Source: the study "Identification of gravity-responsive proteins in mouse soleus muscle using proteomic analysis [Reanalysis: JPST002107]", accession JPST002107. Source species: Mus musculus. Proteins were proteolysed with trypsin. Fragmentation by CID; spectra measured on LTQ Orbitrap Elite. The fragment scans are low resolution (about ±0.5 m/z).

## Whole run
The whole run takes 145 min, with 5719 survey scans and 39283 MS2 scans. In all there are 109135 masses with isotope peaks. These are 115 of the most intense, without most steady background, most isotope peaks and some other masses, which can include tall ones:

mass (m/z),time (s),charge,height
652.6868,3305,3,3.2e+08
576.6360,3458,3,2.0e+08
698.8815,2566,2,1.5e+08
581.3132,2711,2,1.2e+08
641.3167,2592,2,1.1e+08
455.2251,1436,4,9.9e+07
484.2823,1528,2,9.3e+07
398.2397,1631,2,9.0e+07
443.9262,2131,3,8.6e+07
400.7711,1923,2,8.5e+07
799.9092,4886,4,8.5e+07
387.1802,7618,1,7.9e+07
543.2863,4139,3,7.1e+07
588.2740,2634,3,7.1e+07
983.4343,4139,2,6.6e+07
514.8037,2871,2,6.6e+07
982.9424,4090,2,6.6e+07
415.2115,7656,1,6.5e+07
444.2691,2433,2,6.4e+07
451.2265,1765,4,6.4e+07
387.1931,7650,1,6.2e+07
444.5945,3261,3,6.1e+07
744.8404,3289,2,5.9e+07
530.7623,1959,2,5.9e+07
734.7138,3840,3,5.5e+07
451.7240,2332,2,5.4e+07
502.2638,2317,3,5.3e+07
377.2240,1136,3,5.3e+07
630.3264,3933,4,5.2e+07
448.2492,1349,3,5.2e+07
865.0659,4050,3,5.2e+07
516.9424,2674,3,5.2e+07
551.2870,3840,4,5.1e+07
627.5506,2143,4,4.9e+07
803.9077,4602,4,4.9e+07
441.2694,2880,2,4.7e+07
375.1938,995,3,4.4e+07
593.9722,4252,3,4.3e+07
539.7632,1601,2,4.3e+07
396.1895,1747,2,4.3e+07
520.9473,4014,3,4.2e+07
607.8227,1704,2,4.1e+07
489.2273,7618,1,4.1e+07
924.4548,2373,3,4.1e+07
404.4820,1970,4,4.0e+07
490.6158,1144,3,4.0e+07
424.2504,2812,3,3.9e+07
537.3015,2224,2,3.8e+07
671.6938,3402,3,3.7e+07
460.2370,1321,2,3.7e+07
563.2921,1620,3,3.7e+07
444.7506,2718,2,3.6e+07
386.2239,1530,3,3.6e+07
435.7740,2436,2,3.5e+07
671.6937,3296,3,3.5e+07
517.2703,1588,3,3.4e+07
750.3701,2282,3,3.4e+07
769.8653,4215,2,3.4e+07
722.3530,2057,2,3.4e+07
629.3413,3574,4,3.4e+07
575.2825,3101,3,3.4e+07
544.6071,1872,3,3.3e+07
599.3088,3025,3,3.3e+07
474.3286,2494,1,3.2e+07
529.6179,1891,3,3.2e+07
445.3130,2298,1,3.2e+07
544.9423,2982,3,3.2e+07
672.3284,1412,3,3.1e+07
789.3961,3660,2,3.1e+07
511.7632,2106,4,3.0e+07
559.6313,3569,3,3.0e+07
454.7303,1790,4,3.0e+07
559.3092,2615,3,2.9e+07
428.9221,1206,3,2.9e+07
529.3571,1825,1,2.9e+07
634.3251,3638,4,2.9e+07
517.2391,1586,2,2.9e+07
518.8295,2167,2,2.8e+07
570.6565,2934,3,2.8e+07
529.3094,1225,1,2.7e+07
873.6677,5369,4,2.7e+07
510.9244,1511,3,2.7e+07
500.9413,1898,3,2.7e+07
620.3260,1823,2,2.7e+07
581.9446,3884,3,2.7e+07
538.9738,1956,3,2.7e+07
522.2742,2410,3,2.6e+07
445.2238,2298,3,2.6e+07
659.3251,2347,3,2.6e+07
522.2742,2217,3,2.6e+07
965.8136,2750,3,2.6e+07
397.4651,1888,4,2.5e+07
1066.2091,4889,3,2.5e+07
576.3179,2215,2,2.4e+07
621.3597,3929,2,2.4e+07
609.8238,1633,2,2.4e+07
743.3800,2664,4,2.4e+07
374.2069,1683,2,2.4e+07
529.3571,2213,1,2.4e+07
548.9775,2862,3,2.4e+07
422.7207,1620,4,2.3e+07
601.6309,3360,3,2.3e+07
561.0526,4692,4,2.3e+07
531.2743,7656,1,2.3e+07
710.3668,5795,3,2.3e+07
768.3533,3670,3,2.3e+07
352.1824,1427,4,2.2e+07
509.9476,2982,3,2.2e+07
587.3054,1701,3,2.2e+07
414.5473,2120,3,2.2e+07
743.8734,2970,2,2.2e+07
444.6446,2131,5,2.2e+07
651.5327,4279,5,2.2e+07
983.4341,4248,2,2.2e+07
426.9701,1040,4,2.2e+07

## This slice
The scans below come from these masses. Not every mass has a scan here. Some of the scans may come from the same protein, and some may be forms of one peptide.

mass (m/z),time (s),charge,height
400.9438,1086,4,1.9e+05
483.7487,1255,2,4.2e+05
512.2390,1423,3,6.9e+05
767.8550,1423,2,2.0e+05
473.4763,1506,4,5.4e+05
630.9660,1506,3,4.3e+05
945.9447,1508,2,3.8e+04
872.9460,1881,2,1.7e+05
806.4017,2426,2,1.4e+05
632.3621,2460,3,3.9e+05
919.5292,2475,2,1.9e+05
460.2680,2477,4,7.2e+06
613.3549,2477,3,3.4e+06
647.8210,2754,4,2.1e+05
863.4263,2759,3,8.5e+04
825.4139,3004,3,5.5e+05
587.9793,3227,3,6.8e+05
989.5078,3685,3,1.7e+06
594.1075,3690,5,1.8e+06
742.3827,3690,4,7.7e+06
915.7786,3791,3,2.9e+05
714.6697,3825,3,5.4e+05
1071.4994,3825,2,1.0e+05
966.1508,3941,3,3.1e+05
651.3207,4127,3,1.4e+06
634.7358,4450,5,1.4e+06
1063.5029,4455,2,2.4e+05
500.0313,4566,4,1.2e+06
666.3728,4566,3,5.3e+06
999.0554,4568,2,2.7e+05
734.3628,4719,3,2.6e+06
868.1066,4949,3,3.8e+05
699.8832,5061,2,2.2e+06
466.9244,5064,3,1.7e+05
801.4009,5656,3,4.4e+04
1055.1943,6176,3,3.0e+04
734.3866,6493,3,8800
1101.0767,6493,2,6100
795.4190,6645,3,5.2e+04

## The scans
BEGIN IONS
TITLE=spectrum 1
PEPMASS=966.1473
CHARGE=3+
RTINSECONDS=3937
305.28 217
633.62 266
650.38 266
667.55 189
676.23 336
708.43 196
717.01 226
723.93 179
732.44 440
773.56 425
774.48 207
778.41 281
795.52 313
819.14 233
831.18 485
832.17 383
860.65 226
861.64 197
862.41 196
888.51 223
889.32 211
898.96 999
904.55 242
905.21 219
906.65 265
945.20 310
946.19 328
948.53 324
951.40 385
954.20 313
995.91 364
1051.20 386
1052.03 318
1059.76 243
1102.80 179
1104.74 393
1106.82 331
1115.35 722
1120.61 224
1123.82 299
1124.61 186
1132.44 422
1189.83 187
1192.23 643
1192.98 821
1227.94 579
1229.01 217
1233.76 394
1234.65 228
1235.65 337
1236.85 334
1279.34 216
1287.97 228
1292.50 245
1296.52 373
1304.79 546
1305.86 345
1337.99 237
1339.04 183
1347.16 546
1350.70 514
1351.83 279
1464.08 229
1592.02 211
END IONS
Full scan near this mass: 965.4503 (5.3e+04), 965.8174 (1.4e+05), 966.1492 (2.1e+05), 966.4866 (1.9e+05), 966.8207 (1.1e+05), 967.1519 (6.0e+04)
Proposed peptides: unknown

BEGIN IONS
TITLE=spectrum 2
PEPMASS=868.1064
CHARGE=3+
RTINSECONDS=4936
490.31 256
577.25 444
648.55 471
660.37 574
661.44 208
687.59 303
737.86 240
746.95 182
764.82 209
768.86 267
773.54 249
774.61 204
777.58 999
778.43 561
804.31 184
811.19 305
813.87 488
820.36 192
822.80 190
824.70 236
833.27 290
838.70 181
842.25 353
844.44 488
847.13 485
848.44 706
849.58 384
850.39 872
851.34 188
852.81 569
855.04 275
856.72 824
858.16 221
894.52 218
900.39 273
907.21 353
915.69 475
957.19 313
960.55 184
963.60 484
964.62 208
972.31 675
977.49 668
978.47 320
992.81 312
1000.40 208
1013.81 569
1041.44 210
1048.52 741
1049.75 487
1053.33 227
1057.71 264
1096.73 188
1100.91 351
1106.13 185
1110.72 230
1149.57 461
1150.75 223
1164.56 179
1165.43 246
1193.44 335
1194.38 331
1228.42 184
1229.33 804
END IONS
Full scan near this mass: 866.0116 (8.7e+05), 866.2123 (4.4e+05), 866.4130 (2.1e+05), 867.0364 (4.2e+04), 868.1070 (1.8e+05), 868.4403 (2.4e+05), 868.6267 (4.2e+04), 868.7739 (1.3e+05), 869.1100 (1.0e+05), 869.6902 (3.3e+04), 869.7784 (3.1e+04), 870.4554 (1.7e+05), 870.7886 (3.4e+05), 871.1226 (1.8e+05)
Proposed peptides:
  SSVKTLAYLFSGAQTAEAEASSGGAAK (99%)
Source protein: Myosin-2 (Myh2, G3UW82)
Annotation:
y12: 1048.52
y10: 848.44
y11: 977.49
b20(2+): 1013.81
b16(2+): 813.87
b9: 963.60
y13: 1149.57
y7: 577.25
y10 isotope: 849.58
b22(2+) or y23(2+): 1100.91
b25(2+): 1193.44
y11 isotope: 978.47
y6: 490.31
y24(2+): 1165.43
y17-H2O(2+): 737.86
b10: 1110.72
y13 isotope: 1150.75
b9 isotope: 964.62
y18(2+): 820.36
y17(2+): 746.95

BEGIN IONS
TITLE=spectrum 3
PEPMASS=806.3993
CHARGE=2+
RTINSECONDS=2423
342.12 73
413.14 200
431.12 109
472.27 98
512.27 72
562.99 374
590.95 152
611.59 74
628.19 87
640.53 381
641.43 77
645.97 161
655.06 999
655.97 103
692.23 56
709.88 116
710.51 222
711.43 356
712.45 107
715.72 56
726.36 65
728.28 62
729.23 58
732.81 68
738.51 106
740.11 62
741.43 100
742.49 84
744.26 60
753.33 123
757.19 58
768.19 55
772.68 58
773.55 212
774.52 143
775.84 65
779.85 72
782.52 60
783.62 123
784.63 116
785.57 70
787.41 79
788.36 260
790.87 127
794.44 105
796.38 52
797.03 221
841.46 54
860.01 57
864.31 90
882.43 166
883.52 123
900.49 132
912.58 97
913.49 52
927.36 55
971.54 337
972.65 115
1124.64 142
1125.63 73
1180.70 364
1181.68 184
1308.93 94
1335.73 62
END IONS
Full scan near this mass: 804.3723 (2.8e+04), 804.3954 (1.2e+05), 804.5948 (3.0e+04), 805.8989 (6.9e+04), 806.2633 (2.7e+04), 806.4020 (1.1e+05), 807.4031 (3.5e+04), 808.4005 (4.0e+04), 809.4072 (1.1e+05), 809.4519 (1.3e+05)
Proposed peptides:
  [Carbamyl]-SETAPAETAAPAPVEK (35%)
Source protein: Histone H1.5 (H1-5, P43276), if the peptide is right
Annotation:
y6: 640.53
y12: 1180.70
y7: 711.43
y12 isotope: 1181.68
y12(2+): 590.95
y7 isotope: 712.45
y15(2+): 741.43
y4: 472.27
y6 isotope: 641.43
b5-NH3: 512.27
y14-NH3: 1335.73
y8: 782.52

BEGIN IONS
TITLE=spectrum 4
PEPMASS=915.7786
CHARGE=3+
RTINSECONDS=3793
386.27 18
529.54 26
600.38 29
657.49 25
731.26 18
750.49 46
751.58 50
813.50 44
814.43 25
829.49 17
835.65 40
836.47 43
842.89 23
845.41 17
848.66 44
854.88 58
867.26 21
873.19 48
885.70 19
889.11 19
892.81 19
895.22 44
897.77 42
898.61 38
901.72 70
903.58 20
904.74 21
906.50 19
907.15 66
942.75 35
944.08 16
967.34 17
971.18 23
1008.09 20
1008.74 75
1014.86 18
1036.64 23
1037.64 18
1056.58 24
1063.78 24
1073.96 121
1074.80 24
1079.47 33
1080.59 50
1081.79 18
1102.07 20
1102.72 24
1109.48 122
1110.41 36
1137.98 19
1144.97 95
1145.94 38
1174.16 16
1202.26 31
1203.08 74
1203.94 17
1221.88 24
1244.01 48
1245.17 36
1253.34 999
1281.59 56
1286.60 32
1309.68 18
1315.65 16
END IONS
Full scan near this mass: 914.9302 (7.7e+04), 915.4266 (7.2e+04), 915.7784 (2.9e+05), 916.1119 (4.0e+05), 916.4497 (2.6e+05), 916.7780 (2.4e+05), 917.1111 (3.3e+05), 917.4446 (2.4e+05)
Proposed peptides:
  [Carbamidomethyl]-AITDAAMMAEELKKEQDTSAHLER (60%)
  AITD[Carbamidomethyl]AAMMAEELKKEQDTSAHLER (10%)
Source protein: Myosin-2 (Myh2, G3UW82) (or a close relative), if the peptide is right
Annotation under the best match:
y19(2+): 1109.48
y18(2+): 1073.96
y20(2+): 1144.97
y15(2+): 907.15
y7: 813.50
y16(2+): 942.75
y21(2+): 1202.26
b6: 600.38
y7 isotope: 814.43
b22(2+): 1221.88
y9: 1056.58
y17(2+): 1008.09

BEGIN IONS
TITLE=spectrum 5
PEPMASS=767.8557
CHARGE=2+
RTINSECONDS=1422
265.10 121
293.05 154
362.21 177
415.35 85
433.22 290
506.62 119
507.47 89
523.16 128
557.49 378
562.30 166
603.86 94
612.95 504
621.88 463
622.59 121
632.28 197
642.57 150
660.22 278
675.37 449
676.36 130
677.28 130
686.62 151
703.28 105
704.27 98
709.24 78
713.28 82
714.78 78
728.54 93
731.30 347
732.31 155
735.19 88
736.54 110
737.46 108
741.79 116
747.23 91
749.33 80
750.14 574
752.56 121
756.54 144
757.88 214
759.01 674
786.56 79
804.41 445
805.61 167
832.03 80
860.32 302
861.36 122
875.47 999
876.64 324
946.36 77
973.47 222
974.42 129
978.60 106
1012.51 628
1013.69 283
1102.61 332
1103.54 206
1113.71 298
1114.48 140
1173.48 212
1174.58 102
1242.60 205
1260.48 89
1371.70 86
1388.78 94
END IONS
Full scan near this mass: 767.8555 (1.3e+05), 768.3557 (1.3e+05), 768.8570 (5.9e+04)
Proposed peptides:
  YEETHAELEASQK (99%)
Source protein: Myosin-2 (Myh2, G3UW82) (or a close relative)
Annotation:
y8: 875.47
parent-H2O(2+): 759.01
y9: 1012.51
y11-H2O(2+): 612.95
y11(2+): 621.88
y6: 675.37
y7: 804.41
y10(2+): 557.49
b6: 731.30
b9: 1102.61
y8 isotope: 876.64
b7: 860.32
y4: 433.22
y9 isotope: 1013.69
b5: 660.22
b8: 973.47
b10: 1173.48
b9 isotope: 1103.54
y11: 1242.60
a5: 632.28
y3: 362.21
y7 isotope: 805.61
y5: 562.30
b6 isotope: 732.31
b2: 293.05
y6 isotope: 676.36
b8 isotope: 974.42
b4: 523.16
b7 isotope: 861.36
a2: 265.10
a6: 703.28
b10 isotope: 1174.58
b11: 1260.48
y12: 1371.70
b6-H2O: 713.28
y7-H2O: 786.56

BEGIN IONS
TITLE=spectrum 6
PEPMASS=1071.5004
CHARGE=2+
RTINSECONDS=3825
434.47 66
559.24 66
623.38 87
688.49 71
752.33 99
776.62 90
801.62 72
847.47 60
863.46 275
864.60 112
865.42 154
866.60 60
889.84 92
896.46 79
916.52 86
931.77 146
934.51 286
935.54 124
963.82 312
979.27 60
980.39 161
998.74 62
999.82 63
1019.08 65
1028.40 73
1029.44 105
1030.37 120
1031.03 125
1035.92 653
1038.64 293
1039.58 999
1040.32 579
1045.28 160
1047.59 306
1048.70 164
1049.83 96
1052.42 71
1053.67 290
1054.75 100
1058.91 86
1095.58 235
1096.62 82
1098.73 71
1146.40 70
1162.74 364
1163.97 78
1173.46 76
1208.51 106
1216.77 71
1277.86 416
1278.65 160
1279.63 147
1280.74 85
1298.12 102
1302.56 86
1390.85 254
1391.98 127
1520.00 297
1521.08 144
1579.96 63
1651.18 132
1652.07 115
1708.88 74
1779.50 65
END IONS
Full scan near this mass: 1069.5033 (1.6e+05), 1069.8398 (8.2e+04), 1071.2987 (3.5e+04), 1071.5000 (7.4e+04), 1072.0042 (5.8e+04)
Proposed peptides:
  SEM[Oxidation]KMEIDDLASNVETVSK (95%)
Source protein: Myosin-2 (Myh2, G3UW82)
Annotation:
y12: 1277.86
y11: 1162.74
y17(2+): 963.82
y10: 1047.59
y14: 1520.00
y9: 934.51
y8: 863.46
y13: 1390.85
b9: 1095.58
y10 isotope: 1048.70
b8: 980.39
b7: 865.42
y14 isotope: 1521.08
y13 isotope: 1391.98
y9 isotope: 935.54
y8 isotope: 864.60
b10: 1208.51
b6: 752.33
y7: 776.62
b5: 623.38
y9-H2O: 916.52
b9 isotope: 1096.62
b15: 1708.88
y18(2+): 1028.40
y4: 434.47
y18-H2O(2+): 1019.08
b14: 1579.96
b18(2+): 998.74
b7 isotope: 866.60
b7-H2O: 847.47

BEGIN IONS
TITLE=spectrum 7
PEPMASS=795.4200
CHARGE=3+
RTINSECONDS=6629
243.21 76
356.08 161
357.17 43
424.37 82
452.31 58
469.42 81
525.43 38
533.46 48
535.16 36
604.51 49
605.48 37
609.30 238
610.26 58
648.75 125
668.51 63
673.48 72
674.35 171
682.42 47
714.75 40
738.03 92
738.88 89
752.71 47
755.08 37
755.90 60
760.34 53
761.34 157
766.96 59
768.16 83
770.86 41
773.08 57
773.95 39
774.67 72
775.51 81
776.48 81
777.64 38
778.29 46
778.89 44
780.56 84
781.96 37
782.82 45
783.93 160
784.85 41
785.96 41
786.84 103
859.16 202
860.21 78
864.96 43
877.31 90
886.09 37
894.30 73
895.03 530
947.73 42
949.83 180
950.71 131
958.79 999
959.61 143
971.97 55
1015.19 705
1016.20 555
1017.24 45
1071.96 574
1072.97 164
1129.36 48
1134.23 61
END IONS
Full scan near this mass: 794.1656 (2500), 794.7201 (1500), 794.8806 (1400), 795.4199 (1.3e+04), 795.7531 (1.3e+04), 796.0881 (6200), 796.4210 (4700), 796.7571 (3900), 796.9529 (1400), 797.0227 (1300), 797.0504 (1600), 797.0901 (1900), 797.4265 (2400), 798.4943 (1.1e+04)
Proposed peptides:
  [Carbamidomethyl]-ANLLQAEIEELRATLEQTER (70%)
Source protein: Myosin-2 (Myh2, G3UW82) (or a close relative), if the peptide is right
Annotation:
y16(2+): 958.79
y17(2+): 1015.19
y18(2+): 1071.96
y10(2+): 609.30
y14(2+): 859.16
y16-H2O(2+): 949.83
b3: 356.08
y12(2+): 738.03
b7-NH3: 780.56
y6: 775.51
b4: 469.42
b2: 243.21
y11(2+): 673.48
b6: 668.51
b4-NH3: 452.31
y4: 533.46
b3 isotope: 357.17
y8: 947.73
b13(2+): 755.08

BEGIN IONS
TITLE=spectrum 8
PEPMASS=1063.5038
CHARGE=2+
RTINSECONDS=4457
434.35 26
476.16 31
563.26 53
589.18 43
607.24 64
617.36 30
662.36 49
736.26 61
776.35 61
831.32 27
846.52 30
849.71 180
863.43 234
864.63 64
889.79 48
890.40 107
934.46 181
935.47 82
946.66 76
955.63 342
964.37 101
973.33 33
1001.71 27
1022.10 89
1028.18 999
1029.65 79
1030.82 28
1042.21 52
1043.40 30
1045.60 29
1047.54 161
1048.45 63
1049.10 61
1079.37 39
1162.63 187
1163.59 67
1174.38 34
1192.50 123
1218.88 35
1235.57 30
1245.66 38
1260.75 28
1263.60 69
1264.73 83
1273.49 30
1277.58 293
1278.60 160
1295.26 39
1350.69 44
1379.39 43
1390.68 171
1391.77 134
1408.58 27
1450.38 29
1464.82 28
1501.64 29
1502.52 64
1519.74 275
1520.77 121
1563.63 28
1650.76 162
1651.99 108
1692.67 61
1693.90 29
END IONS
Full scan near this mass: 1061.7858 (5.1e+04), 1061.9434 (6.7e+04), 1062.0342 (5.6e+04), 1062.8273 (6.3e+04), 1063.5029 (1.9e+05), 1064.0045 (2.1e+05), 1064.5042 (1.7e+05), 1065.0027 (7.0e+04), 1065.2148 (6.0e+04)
Compared with scan 6, the neutral mass is about 15.99 Da lighter. Recurring here: scan 6's y7, y8, y9, y10, y11, y12, y13 and y14. Shifted by that mass: scan 6's b5 to 607.24, b6 to 736.26, b8 to 964.37, b9 to 1079.37, b10 to 1192.50.
Proposed peptides:
  SEMKMEIDDLASNVETVSK (99%)
Source protein: Myosin-2 (Myh2, G3UW82)
Annotation:
y17(2+): 955.63
y12: 1277.58
y14: 1519.74
y8: 863.43
y11: 1162.63
y9: 934.46
y13: 1390.68
y15: 1650.76
y10: 1047.54
y12 isotope: 1278.60
y13 isotope: 1391.77
b10: 1192.50
y14 isotope: 1520.77
y16(2+): 890.40
b8: 964.37
y9 isotope: 935.47
y10-H2O: 1029.65
b11: 1263.60
y11 isotope: 1163.59
b5: 607.24
y10 isotope: 1048.45
y7: 776.35
b15: 1692.67
b6: 736.26
y5: 563.26
y6: 662.36
b12: 1350.69
b5-H2O: 589.18
b9: 1079.37
b11-H2O: 1245.66
b4: 476.16
a11: 1235.57
y14-H2O: 1501.64
b14: 1563.63
y10-H2O isotope: 1030.82
b7-H2O: 831.32
y4: 434.35

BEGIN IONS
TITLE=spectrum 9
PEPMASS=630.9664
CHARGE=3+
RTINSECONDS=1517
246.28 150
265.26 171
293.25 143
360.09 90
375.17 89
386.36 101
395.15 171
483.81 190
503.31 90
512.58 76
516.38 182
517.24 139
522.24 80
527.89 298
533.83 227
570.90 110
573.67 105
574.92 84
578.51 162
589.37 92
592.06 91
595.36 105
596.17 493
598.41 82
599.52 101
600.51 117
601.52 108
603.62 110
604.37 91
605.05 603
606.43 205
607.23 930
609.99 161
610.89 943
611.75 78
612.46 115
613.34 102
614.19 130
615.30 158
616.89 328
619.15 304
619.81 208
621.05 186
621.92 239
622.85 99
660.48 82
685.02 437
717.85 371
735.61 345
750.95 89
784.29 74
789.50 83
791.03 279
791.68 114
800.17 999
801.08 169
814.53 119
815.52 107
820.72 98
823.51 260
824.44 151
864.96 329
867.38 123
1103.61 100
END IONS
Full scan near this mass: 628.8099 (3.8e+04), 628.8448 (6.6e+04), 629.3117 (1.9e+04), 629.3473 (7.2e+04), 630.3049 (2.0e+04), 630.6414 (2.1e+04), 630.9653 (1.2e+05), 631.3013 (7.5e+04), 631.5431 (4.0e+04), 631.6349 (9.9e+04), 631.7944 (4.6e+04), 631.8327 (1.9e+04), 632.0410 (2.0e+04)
Compared with scan 5, the neutral mass is about 356.18 Da heavier. Recurring here: scan 5's b2. Moved by the same mass, divided by the ion's charge: that scan's y4 to 789.50 (y7 here), y10(2+) to 735.61 (y13(2+) here), y11(2+) to 800.17 (y14(2+) here).
Proposed peptides:
  YEETHAELEASQKEAR (99%)
Source protein: Myosin-2 (Myh2, G3UW82)
Annotation:
y14(2+): 800.17
y12(2+): 685.02
y13(2+): 735.61
b14(2+): 823.51
b11-H2O(2+): 621.92
y14(3+): 533.83
y9(2+): 516.38
y2: 246.28
b2: 293.25
b14-H2O(2+): 814.53
y4: 503.31
y3: 375.17
y7: 789.50

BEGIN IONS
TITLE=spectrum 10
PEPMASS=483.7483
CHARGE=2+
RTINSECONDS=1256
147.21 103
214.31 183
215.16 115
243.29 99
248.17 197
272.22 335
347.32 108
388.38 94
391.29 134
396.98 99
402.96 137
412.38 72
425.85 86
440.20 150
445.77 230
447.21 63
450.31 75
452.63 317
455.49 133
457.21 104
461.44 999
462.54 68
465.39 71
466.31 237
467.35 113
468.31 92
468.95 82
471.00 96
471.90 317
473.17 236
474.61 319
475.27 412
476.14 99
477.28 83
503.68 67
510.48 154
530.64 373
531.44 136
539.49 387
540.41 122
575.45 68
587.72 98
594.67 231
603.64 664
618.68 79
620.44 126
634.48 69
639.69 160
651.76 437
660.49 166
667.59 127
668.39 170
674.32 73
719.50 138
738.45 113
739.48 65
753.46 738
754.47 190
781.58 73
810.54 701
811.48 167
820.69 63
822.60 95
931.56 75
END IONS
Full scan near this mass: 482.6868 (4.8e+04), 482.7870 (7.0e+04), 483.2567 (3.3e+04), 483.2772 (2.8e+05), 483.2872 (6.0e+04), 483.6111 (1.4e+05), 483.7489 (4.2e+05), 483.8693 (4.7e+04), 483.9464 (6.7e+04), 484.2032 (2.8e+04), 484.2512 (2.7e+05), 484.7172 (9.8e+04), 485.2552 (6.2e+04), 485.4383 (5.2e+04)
Proposed peptides:
  [Carbamidomethyl]-VGNEYVTK (75%)
Source protein: Myosin-2 (Myh2, G3UW82) (or a close relative), if the peptide is right
Annotation:
y6: 753.46
y7: 810.54
parent-H2O(2+): 474.61
y2: 248.17
y6 isotope: 754.47
b2: 214.31
y7 isotope: 811.48
y5: 639.69
y4: 510.48
b6: 719.50
b5: 620.44
y3: 347.32
b4: 457.21
y1: 147.21
b7: 820.69

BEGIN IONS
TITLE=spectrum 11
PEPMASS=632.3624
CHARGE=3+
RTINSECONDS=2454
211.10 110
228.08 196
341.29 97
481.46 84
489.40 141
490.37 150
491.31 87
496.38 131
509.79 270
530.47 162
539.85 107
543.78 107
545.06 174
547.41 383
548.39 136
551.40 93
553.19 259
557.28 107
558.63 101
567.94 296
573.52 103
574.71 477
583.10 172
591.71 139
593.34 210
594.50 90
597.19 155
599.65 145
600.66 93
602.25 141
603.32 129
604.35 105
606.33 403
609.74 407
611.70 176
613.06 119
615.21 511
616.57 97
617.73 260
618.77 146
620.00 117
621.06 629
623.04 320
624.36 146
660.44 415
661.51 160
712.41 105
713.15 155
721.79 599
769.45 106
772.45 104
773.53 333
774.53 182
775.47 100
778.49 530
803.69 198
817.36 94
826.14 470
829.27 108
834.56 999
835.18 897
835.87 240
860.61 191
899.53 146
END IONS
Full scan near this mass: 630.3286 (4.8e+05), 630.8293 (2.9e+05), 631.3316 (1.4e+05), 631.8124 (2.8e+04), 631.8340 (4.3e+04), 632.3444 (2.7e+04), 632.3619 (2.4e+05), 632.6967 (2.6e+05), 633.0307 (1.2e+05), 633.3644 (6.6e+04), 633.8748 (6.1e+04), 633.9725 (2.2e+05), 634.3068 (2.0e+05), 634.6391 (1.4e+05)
Proposed peptides:
  VQLLHTQNTSLINTK[Carbamidomethyl]K (60%)
  VQLLHTQNTSLINTKK[Carbamidomethyl] (5%)
Source protein: Myosin-2 (Myh2, G3UW82) (or a close relative), if the peptide is right
Annotation under the best match:
y14(2+): 834.56
y12(2+): 721.79
y5: 660.44
y4: 547.41
y6: 773.53
b2: 228.08
y7: 860.61
y6 isotope: 774.53
y5 isotope: 661.51
y4 isotope: 548.39
b2-NH3: 211.10
b3: 341.29
y8(2+) or y12(3+): 481.46

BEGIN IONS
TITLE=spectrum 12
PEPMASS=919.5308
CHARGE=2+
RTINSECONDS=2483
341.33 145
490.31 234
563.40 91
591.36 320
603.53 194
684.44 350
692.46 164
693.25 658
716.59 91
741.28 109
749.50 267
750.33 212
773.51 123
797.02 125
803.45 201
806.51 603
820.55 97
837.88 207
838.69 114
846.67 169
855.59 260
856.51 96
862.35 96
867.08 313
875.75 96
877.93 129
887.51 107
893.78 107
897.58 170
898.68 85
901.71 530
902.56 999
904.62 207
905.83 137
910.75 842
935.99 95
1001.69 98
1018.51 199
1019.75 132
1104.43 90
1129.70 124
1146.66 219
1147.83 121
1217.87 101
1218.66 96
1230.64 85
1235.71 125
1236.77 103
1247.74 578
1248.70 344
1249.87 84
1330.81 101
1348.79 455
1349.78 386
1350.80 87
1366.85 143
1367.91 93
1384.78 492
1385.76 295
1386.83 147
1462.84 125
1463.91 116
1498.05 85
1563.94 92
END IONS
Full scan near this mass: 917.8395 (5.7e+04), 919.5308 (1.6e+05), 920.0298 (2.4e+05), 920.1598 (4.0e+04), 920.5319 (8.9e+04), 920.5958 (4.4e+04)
Proposed peptides:
  VQLLHTQNTSLINTKK (99%)
Source protein: Myosin-2 (Myh2, G3UW82) (or a close relative)
Annotation:
parent-H2O(2+): 910.75
y12(2+): 693.25
y11: 1247.74
y12: 1384.78
b12: 1348.79
b12 isotope: 1349.78
y11 isotope: 1248.70
b5: 591.36
y12 isotope: 1385.76
y13(2+): 749.50
y4: 490.31
y10: 1146.66
y8: 904.62
b7-NH3 or y7: 803.45
y9 or b9-NH3: 1018.51
y5: 603.53
b15(2+): 846.67
b6: 692.46
b3: 341.33
b13: 1462.84
b11: 1235.71
y10 isotope: 1147.83
b13 isotope: 1463.91
y8-NH3: 887.51
b11 isotope: 1236.77
b12-H2O: 1330.81
b7: 820.55
b14: 1563.94
a5: 563.40
y6: 716.59
y11-NH3: 1230.64

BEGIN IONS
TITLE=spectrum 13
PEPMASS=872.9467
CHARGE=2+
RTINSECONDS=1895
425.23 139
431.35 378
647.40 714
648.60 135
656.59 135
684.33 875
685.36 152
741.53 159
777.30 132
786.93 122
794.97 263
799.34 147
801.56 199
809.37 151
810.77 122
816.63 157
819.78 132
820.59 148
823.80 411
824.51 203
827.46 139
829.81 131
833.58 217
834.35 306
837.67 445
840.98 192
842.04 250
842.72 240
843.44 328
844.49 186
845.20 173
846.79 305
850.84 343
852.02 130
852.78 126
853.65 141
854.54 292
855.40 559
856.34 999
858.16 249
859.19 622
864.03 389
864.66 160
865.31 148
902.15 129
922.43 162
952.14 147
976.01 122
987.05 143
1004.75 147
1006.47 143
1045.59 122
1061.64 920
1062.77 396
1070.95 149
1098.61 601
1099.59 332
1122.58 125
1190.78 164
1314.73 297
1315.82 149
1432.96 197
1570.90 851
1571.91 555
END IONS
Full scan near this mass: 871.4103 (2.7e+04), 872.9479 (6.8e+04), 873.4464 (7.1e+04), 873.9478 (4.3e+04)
Proposed peptides:
  [Carbamidomethyl]-VRELEGEVESEQKR (60%)
Source protein: Myosin-2 (Myh2, G3UW82), if the peptide is right
Annotation:
y9: 1061.64
b5: 684.33
b13: 1570.90
y5: 647.40
b9: 1098.61
b13 isotope: 1571.91
y9 isotope: 1062.77
parent-H2O(2+): 864.03
y3: 431.35
b9 isotope: 1099.59
b11: 1314.73
y13(2+): 794.97
y10: 1190.78
b6: 741.53
b5 isotope: 685.36
b11 isotope: 1315.82
b3-NH3: 425.23
y5 isotope: 648.60

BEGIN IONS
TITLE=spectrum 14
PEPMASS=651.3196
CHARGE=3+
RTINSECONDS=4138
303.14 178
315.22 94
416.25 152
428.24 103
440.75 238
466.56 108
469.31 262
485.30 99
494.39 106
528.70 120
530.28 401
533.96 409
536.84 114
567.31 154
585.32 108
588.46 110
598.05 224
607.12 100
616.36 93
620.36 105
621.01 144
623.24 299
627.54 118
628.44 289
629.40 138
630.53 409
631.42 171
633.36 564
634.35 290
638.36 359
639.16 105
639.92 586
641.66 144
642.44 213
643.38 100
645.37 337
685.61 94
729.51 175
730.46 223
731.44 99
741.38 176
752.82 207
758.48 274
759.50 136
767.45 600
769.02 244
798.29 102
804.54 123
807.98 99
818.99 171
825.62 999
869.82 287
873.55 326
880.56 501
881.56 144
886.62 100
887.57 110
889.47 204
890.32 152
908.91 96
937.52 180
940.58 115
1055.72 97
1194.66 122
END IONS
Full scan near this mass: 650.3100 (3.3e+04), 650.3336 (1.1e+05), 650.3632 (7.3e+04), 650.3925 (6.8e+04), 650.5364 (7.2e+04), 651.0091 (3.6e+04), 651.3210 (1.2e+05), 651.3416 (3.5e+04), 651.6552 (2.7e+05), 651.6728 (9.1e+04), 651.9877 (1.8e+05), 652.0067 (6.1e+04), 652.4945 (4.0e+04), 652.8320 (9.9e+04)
Proposed peptides:
  [Carbamidomethyl]-HADSVAELGEQIDNLQR (60%)
  H[Carbamidomethyl]ADSVAELGEQIDNLQR (10%)
Source protein: Myosin-2 (Myh2, G3UW82) (or a close relative), if the peptide is right
Annotation under the best match:
b15(2+): 825.62
b7: 767.45
b8: 880.56
b10(2+): 533.96
y4: 530.28
b6: 638.36
y5: 645.37
y6: 758.48
b9(2+): 469.31
b14(2+): 769.02
b8(2+): 440.75
b11(2+): 598.05
b16(2+): 889.47
b9: 937.52
y2: 303.14
b5: 567.31
y3: 416.25
b8 isotope: 881.56
y6 isotope: 759.50
b11: 1194.66
y9(2+): 536.84
b6-H2O: 620.36
b6 isotope: 639.16
y7: 886.62

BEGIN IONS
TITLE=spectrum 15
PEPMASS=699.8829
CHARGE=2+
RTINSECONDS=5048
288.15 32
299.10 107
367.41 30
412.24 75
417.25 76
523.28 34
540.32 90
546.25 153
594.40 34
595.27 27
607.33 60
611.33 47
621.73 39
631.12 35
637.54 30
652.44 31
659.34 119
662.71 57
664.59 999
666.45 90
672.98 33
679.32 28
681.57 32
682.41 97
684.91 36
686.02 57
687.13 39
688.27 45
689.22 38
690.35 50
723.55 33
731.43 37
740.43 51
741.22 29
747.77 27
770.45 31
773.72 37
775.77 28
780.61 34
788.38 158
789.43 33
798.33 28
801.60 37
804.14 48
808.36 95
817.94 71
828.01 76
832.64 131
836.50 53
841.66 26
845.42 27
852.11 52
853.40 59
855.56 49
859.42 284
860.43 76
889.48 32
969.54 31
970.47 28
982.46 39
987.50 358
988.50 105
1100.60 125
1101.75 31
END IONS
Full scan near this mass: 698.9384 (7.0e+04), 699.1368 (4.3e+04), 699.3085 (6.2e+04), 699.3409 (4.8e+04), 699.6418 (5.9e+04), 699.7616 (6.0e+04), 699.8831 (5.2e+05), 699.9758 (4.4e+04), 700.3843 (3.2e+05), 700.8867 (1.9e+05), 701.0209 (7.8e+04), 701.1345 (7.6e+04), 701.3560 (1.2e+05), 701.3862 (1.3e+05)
Proposed peptides:
  ANLLQAEIEELR (99%)
Source protein: Myosin-2 (Myh2, G3UW82) (or a close relative)
Annotation:
y11(2+): 664.59
y8: 987.50
y7: 859.42
y6: 788.38
y4: 546.25
y9: 1100.60
y5: 659.34
b3: 299.10
y8 isotope: 988.50
b5: 540.32
y7 isotope: 860.43
y3: 417.25
b4: 412.24
y10(2+): 607.33
b8: 853.40
b8-NH3: 836.50
b7: 740.43
b6: 611.33
b9: 982.46
b6-NH3: 594.40
b5-NH3: 523.28
y6 isotope: 789.43
y2: 288.15
y9 isotope: 1101.75
y8-H2O: 969.54
y6-H2O: 770.45

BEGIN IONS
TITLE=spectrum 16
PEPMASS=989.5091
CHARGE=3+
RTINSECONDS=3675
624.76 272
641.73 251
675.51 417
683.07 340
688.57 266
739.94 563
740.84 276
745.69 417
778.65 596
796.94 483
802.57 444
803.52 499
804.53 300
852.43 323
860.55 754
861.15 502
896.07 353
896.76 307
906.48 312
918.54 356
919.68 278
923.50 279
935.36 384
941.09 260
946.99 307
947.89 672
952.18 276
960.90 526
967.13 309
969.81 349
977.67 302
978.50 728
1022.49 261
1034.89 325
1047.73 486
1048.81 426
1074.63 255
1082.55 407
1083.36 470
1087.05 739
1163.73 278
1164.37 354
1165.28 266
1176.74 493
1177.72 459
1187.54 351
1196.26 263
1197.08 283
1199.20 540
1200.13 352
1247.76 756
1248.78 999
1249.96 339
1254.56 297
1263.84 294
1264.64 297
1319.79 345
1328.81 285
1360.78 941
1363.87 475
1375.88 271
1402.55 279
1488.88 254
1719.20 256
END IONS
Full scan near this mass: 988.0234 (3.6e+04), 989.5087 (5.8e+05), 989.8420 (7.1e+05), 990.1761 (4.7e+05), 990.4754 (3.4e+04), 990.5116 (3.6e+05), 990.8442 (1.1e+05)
Proposed peptides:
  KALQEAHQQTLDDLQAEEDKVNTLTK (99%)
Source protein: Myosin-2 (Myh2, G3UW82) (or a close relative)
Annotation:
b11: 1248.78
y11: 1247.76
b7: 778.65
b13(2+): 739.94
y21(2+): 1199.20
b17(2+): 960.90
y7: 803.52
y10: 1176.74
y9: 1047.73
b12: 1363.87
y10 isotope: 1177.72
y14(2+): 802.57
y6: 675.51
b19(2+): 1082.55
y8: 918.54
b16(2+): 896.07
b11 isotope: 1249.96
y17(2+): 967.13
y25(3+): 946.99
y7 isotope: 804.53
y22(2+): 1263.84
y24(3+): 923.50
y20(2+): 1163.73
y11(2+) or b11(2+): 624.76
y12: 1375.88
y12(2+): 688.57
b21(2+): 1196.26
b25(3+) or y25-H2O(3+): 941.09
y13: 1488.88

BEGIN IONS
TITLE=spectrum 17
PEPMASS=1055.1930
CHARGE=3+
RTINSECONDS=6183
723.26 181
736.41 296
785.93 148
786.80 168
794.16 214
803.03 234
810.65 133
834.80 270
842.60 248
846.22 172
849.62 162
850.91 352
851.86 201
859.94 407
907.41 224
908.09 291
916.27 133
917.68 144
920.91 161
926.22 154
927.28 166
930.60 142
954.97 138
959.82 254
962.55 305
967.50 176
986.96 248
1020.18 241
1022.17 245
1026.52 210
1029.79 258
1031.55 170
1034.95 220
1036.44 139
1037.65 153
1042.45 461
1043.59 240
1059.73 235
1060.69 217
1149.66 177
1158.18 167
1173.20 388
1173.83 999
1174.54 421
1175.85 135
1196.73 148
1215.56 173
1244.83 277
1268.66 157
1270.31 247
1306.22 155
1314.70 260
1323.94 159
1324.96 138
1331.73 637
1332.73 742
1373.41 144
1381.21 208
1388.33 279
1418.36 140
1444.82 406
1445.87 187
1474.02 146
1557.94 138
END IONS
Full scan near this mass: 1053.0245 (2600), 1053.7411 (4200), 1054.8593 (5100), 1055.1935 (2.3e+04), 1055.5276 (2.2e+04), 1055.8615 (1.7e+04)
Proposed peptides:
  EEATSGKMQGTLEDQIISANPLLEAFGNAK via the M+1 peak (80%)
  EEATSGKMQGTLEDQIISAN[Deamidated]PLLEAFGNAK (5%)
Source protein: Myosin-2 (Myh2, G3UW82) (or a close relative)
Annotation under the best match:
y11: 1173.83
y13: 1331.73
b16(2+): 859.94
y14: 1444.82
b16-H2O(2+): 850.91
y9 or b9: 962.55
y7: 736.41
y12: 1244.83
y19(2+): 1022.17
y10: 1059.73
y14 isotope: 1445.87
b12-H2O: 1215.56
y8: 849.62
y15: 1557.94

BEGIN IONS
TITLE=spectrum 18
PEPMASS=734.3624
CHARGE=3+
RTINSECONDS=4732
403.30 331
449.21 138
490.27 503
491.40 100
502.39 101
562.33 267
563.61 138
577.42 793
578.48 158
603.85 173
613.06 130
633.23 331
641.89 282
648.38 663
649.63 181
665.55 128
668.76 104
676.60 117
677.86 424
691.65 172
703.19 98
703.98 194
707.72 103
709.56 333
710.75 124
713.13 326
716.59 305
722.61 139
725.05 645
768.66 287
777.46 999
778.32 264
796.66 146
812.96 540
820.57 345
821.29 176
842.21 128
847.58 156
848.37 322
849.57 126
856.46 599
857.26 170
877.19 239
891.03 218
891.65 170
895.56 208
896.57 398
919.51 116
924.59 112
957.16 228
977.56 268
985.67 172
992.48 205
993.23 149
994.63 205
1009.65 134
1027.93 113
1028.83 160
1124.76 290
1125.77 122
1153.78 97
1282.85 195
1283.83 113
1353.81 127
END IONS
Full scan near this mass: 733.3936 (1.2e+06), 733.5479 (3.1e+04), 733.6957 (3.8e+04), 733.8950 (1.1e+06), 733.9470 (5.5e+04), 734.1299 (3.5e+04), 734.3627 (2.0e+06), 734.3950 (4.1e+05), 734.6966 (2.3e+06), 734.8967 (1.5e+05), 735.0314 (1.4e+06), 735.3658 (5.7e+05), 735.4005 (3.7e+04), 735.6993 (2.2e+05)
Relative to scan 2, the neutral mass is about 401.23 Da lighter. The peaks in common include scan 2's y6, y10, y11 and y18(2+). Moved by the same mass, divided by the ion's charge: that scan's b9 to 562.33 (b5 here), b10 to 709.56 (b6 here), b16(2+) to 613.06 (b12(2+) here), b20(2+) to 812.96 (b16(2+) here), b25(2+) to 992.48 (b21(2+) here).
Proposed peptides:
  TLAYLFSGAQTAEAEASSGGAAK (99%)
Source protein: Myosin-2 (Myh2, G3UW82)
Annotation:
y9: 777.46
y7 or b11(2+): 577.42
y8: 648.38
b17(2+): 856.46
b16(2+): 812.96
y6: 490.27
y18(2+): 820.57
b6: 709.56
y5: 403.30
b14(2+): 713.13
y10: 848.37
y11: 977.56
b5: 562.33
y9 isotope: 778.32
y19(2+): 877.19
b20(2+): 957.16
b18-H2O(2+): 891.03
b21(2+): 992.48
b17-H2O(2+): 847.58
b7: 796.66
b4: 449.21
b12(2+): 613.06
b13: 1353.81
y10 isotope: 849.57
b6 isotope: 710.75
b19-H2O(2+): 919.51
b22(2+): 1027.93
b9: 924.59
y6 isotope: 491.40
b11: 1153.78

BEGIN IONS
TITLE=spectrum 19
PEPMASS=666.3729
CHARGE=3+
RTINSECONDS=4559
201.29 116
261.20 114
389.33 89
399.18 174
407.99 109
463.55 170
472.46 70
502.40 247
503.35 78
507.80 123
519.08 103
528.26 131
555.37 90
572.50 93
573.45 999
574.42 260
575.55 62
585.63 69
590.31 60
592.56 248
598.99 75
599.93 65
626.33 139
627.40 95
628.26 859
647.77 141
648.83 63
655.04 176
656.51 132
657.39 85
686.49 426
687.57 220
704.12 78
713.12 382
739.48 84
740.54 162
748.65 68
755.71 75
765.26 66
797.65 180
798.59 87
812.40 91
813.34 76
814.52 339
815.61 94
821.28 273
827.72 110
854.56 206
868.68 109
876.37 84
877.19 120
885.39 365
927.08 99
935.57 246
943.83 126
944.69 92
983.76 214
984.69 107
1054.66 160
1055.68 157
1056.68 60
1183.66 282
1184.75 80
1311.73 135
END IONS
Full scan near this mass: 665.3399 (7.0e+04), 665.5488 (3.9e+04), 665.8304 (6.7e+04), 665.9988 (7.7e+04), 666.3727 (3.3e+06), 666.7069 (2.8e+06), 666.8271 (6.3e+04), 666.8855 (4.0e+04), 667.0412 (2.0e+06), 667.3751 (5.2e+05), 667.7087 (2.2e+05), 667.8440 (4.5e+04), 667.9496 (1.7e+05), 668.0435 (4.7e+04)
Proposed peptides:
  DLQLRLDEAEQLALKGGK (99%)
Source protein: Myosin-2 (Myh2, G3UW82)
Annotation:
y6: 573.45
y17(3+): 628.26
y7: 686.49
b12(2+): 713.12
y16(2+): 885.39
y8: 814.52
b10: 1183.66
y15(2+): 821.28
y6 isotope: 574.42
b10(2+): 592.56
y5: 502.40
y7 isotope: 687.57
b7: 854.56
y8-NH3: 797.65
b9: 1054.66
b5: 626.33
b11: 1311.73
b11(2+): 656.51
b9(2+): 528.26
y10(2+): 507.80
y3: 261.20
y8(2+): 407.99
b9-H2O(2+): 519.08
y8 isotope: 815.61
y11(2+): 572.50
y6-H2O: 555.37
y4: 389.33
y8-NH3 isotope: 798.59
b6: 739.48
b10 isotope: 1184.75
y5 isotope: 503.35
b12-H2O(2+): 704.12
b16(3+): 598.99
y14-H2O(2+): 755.71
y9(2+): 472.46
b13(2+): 748.65

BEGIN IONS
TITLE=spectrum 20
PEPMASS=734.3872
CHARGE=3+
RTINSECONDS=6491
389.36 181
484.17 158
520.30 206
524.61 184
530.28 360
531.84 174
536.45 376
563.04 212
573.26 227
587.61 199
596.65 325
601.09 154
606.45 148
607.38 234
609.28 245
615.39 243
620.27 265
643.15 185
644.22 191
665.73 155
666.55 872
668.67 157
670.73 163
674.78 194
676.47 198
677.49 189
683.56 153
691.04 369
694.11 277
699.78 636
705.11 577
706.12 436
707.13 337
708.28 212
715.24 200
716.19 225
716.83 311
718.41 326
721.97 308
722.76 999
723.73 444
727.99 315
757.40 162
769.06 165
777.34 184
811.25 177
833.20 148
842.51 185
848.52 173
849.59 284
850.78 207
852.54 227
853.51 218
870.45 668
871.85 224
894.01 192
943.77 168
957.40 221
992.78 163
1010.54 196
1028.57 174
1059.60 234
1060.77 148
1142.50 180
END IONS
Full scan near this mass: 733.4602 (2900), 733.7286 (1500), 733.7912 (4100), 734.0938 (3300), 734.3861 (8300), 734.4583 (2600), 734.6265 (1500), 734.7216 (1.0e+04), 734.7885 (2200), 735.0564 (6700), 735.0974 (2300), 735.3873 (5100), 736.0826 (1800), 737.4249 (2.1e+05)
Proposed peptides:
  GTLEDQIISANPLLEAFGNAK (99%)
Source protein: Myosin-2 (Myh2, G3UW82) (or a close relative)
Annotation:
y14(2+): 722.76
y13(2+): 666.55
b8: 870.45
y5: 536.45
y10(2+): 530.28
y8: 849.59
b12(2+): 620.27
y6: 607.38
y10: 1059.60
b8-H2O: 852.54
b9: 957.40
y11(2+): 587.61
b6: 644.22
y4: 389.36
b11: 1142.50
b10: 1028.57
b19(2+): 992.78
b7: 757.40
y10 isotope: 1060.77

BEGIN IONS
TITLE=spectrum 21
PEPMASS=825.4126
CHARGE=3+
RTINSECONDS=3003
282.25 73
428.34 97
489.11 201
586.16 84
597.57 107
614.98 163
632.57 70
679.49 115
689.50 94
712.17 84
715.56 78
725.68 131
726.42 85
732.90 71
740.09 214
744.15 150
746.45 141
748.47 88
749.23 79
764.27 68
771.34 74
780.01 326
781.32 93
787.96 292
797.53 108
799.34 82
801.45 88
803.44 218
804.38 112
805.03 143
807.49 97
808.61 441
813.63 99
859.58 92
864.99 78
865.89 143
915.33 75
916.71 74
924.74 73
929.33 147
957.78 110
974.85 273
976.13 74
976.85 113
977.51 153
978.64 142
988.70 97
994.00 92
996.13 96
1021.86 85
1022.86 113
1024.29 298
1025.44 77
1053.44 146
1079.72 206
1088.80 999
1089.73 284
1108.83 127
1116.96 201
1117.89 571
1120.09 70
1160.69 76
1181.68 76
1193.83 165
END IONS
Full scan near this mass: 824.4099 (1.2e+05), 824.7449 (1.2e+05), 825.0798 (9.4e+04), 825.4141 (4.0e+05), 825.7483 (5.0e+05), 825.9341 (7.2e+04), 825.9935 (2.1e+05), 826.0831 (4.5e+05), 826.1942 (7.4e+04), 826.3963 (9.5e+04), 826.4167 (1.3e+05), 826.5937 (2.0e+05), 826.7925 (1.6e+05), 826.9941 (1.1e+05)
Proposed peptides:
  [Carbamidomethyl]-IKEVTERAEDEEEINAELTAK (45%)
  IK[Carbamidomethyl]EVTERAEDEEEINAELTAK (25%)
Source protein: Myosin-2 (Myh2, G3UW82) (or a close relative), if the peptide is right
Annotation under the best match:
y19(2+): 1088.80
y10: 1117.89
b13(2+): 808.61
y18(2+): 1024.29
y17(2+): 974.85
b12(2+): 744.15
y7: 746.45
b11(2+): 679.49
b16(2+): 957.78
b3: 428.34
y9: 988.70
y14(2+): 781.32
y8 or y15(2+): 859.58
b17(2+): 1021.86
b13-H2O(2+): 799.34
b14(2+): 864.99
b2-NH3: 282.25
b19-H2O(2+): 1120.09

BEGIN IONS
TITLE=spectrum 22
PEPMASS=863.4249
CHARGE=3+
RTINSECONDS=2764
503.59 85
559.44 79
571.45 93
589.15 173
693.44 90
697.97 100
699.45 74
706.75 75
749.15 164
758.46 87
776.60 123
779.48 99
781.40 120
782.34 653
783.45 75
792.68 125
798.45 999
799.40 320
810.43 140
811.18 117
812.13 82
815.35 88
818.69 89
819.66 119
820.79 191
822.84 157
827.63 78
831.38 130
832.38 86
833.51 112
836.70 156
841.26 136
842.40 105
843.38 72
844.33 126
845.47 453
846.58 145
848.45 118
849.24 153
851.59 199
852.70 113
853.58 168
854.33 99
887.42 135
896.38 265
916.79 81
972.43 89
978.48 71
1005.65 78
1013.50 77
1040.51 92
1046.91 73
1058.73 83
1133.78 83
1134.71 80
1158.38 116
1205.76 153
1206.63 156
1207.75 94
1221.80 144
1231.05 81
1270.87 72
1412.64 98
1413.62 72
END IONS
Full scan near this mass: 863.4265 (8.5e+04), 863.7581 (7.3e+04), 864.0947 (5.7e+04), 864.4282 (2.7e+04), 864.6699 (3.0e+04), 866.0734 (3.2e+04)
Proposed peptides:
  EDYKVRVDEYDYSKPIQGQQK (90%)
Source protein: Succinate dehydrogenase [ubiquinone] flavoprotein subunit, mitochondrial (Sdha, Q8K2B3)
Annotation:
y7: 798.45
y19(3+): 782.34
y7 isotope: 799.40
b14(2+): 896.38
y10(2+): 589.15
y13(2+): 792.68
y7-NH3: 781.40
b11-H2O(2+): 697.97
b12-H2O(2+): 779.48
b11: 1412.64
b8(2+): 503.59
b8: 1005.65
y9: 1013.50
b11(2+): 706.75
b11 isotope: 1413.62

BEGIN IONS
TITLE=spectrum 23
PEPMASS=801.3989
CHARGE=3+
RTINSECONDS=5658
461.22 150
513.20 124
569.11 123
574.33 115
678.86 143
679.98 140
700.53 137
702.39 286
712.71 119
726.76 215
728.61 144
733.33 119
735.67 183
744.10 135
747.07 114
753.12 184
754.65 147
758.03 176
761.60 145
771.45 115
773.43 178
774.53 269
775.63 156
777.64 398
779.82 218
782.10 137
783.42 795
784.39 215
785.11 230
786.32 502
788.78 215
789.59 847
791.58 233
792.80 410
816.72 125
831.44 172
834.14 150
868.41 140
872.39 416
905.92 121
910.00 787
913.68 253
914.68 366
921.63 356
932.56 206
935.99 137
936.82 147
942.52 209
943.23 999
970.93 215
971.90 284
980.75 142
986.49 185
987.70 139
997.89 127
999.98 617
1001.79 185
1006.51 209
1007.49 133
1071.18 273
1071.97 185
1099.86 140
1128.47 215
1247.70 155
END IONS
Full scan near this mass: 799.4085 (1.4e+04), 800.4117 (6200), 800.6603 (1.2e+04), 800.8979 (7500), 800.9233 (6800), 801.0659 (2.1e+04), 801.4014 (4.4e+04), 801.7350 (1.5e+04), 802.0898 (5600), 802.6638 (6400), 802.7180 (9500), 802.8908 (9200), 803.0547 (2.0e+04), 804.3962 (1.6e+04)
Proposed peptides:
  ENK[Carboxymethyl]NLQQEISDLTEQIAEGGK (35%)
Source protein: Myosin-2 (Myh2, G3UW82) (or a close relative), if the peptide is right
Annotation:
b13(2+): 786.32
b13-H2O(2+): 777.64
b15(2+): 914.68
y7: 702.39
y9: 932.56
y8: 831.44
y12: 1247.70
y5: 461.22
y6: 574.33

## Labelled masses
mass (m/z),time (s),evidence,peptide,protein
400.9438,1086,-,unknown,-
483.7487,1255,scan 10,[Carbamidomethyl]-VGNEYVTK (uncertain),"Myh2 (or a close relative), if the peptide is right"
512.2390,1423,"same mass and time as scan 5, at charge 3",YEETHAELEASQK,Myh2 (or a close relative)
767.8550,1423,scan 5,YEETHAELEASQK,Myh2 (or a close relative)
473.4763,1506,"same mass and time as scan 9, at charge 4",YEETHAELEASQKEAR,Myh2
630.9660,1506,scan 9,YEETHAELEASQKEAR,Myh2
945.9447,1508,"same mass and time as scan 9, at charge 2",YEETHAELEASQKEAR,Myh2
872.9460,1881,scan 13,[Carbamidomethyl]-VRELEGEVESEQKR (uncertain),"Myh2, if the peptide is right"
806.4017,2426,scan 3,[Carbamyl]-SETAPAETAAPAPVEK (only a guess),"H1-5, if the peptide is right"
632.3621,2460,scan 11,VQLLHTQNTSLINTK[Carbamidomethyl]K (uncertain),"Myh2 (or a close relative), if the peptide is right"
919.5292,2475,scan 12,VQLLHTQNTSLINTKK,Myh2 (or a close relative)
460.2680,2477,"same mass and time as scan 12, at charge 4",VQLLHTQNTSLINTKK,Myh2 (or a close relative)
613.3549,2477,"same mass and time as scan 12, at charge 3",VQLLHTQNTSLINTKK,Myh2 (or a close relative)
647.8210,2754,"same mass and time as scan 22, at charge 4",EDYKVRVDEYDYSKPIQGQQK,Sdha
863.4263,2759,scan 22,EDYKVRVDEYDYSKPIQGQQK,Sdha
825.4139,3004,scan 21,[Carbamidomethyl]-IKEVTERAEDEEEINAELTAK (only a guess),"Myh2 (or a close relative), if the peptide is right"
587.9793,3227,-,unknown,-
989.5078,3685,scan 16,KALQEAHQQTLDDLQAEEDKVNTLTK,Myh2 (or a close relative)
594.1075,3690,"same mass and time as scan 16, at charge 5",KALQEAHQQTLDDLQAEEDKVNTLTK,Myh2 (or a close relative)
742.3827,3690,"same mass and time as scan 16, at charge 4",KALQEAHQQTLDDLQAEEDKVNTLTK,Myh2 (or a close relative)
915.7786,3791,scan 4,[Carbamidomethyl]-AITDAAMMAEELKKEQDTSAHLER (uncertain),"Myh2 (or a close relative), if the peptide is right"
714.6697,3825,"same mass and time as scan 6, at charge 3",SEM[Oxidation]KMEIDDLASNVETVSK,Myh2
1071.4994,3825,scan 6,SEM[Oxidation]KMEIDDLASNVETVSK,Myh2
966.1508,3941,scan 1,unknown,-
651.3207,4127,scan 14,[Carbamidomethyl]-HADSVAELGEQIDNLQR (uncertain),"Myh2 (or a close relative), if the peptide is right"
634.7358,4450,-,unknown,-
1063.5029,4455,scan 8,SEMKMEIDDLASNVETVSK,Myh2
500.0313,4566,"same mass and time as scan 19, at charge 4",DLQLRLDEAEQLALKGGK,Myh2
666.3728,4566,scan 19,DLQLRLDEAEQLALKGGK,Myh2
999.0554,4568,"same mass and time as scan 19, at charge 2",DLQLRLDEAEQLALKGGK,Myh2
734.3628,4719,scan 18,TLAYLFSGAQTAEAEASSGGAAK,Myh2
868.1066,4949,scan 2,SSVKTLAYLFSGAQTAEAEASSGGAAK,Myh2
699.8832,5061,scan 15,ANLLQAEIEELR,Myh2 (or a close relative)
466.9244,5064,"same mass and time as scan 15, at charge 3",ANLLQAEIEELR,Myh2 (or a close relative)
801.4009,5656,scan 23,ENK[Carboxymethyl]NLQQEISDLTEQIAEGGK (only a guess),"Myh2 (or a close relative), if the peptide is right"
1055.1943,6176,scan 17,EEATSGKMQGTLEDQIISANPLLEAFGNAK via the M+1 peak (uncertain),Myh2 (or a close relative)
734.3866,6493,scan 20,GTLEDQIISANPLLEAFGNAK,Myh2 (or a close relative)
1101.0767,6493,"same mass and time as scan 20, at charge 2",GTLEDQIISANPLLEAFGNAK,Myh2 (or a close relative)
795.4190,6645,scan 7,[Carbamidomethyl]-ANLLQAEIEELRATLEQTER (uncertain),"Myh2 (or a close relative), if the peptide is right"

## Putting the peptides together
- Scans 2, 5, 6, 8, 9, 12, 15, 16, 17, 18, 19 and 20: 11 peptides of Myosin-2 (Myh2, G3UW82). These scans cover residues 208-237, 615-641, 1004-1029, 1229-1247, 1467-1482, 1685-1696, 1720-1735 and 1799-1816 of its 1942 residues. 6 of the peptides could also come from a close relative. Scans 4, 7, 10, 11, 13, 14, 21 and 23 may belong here too.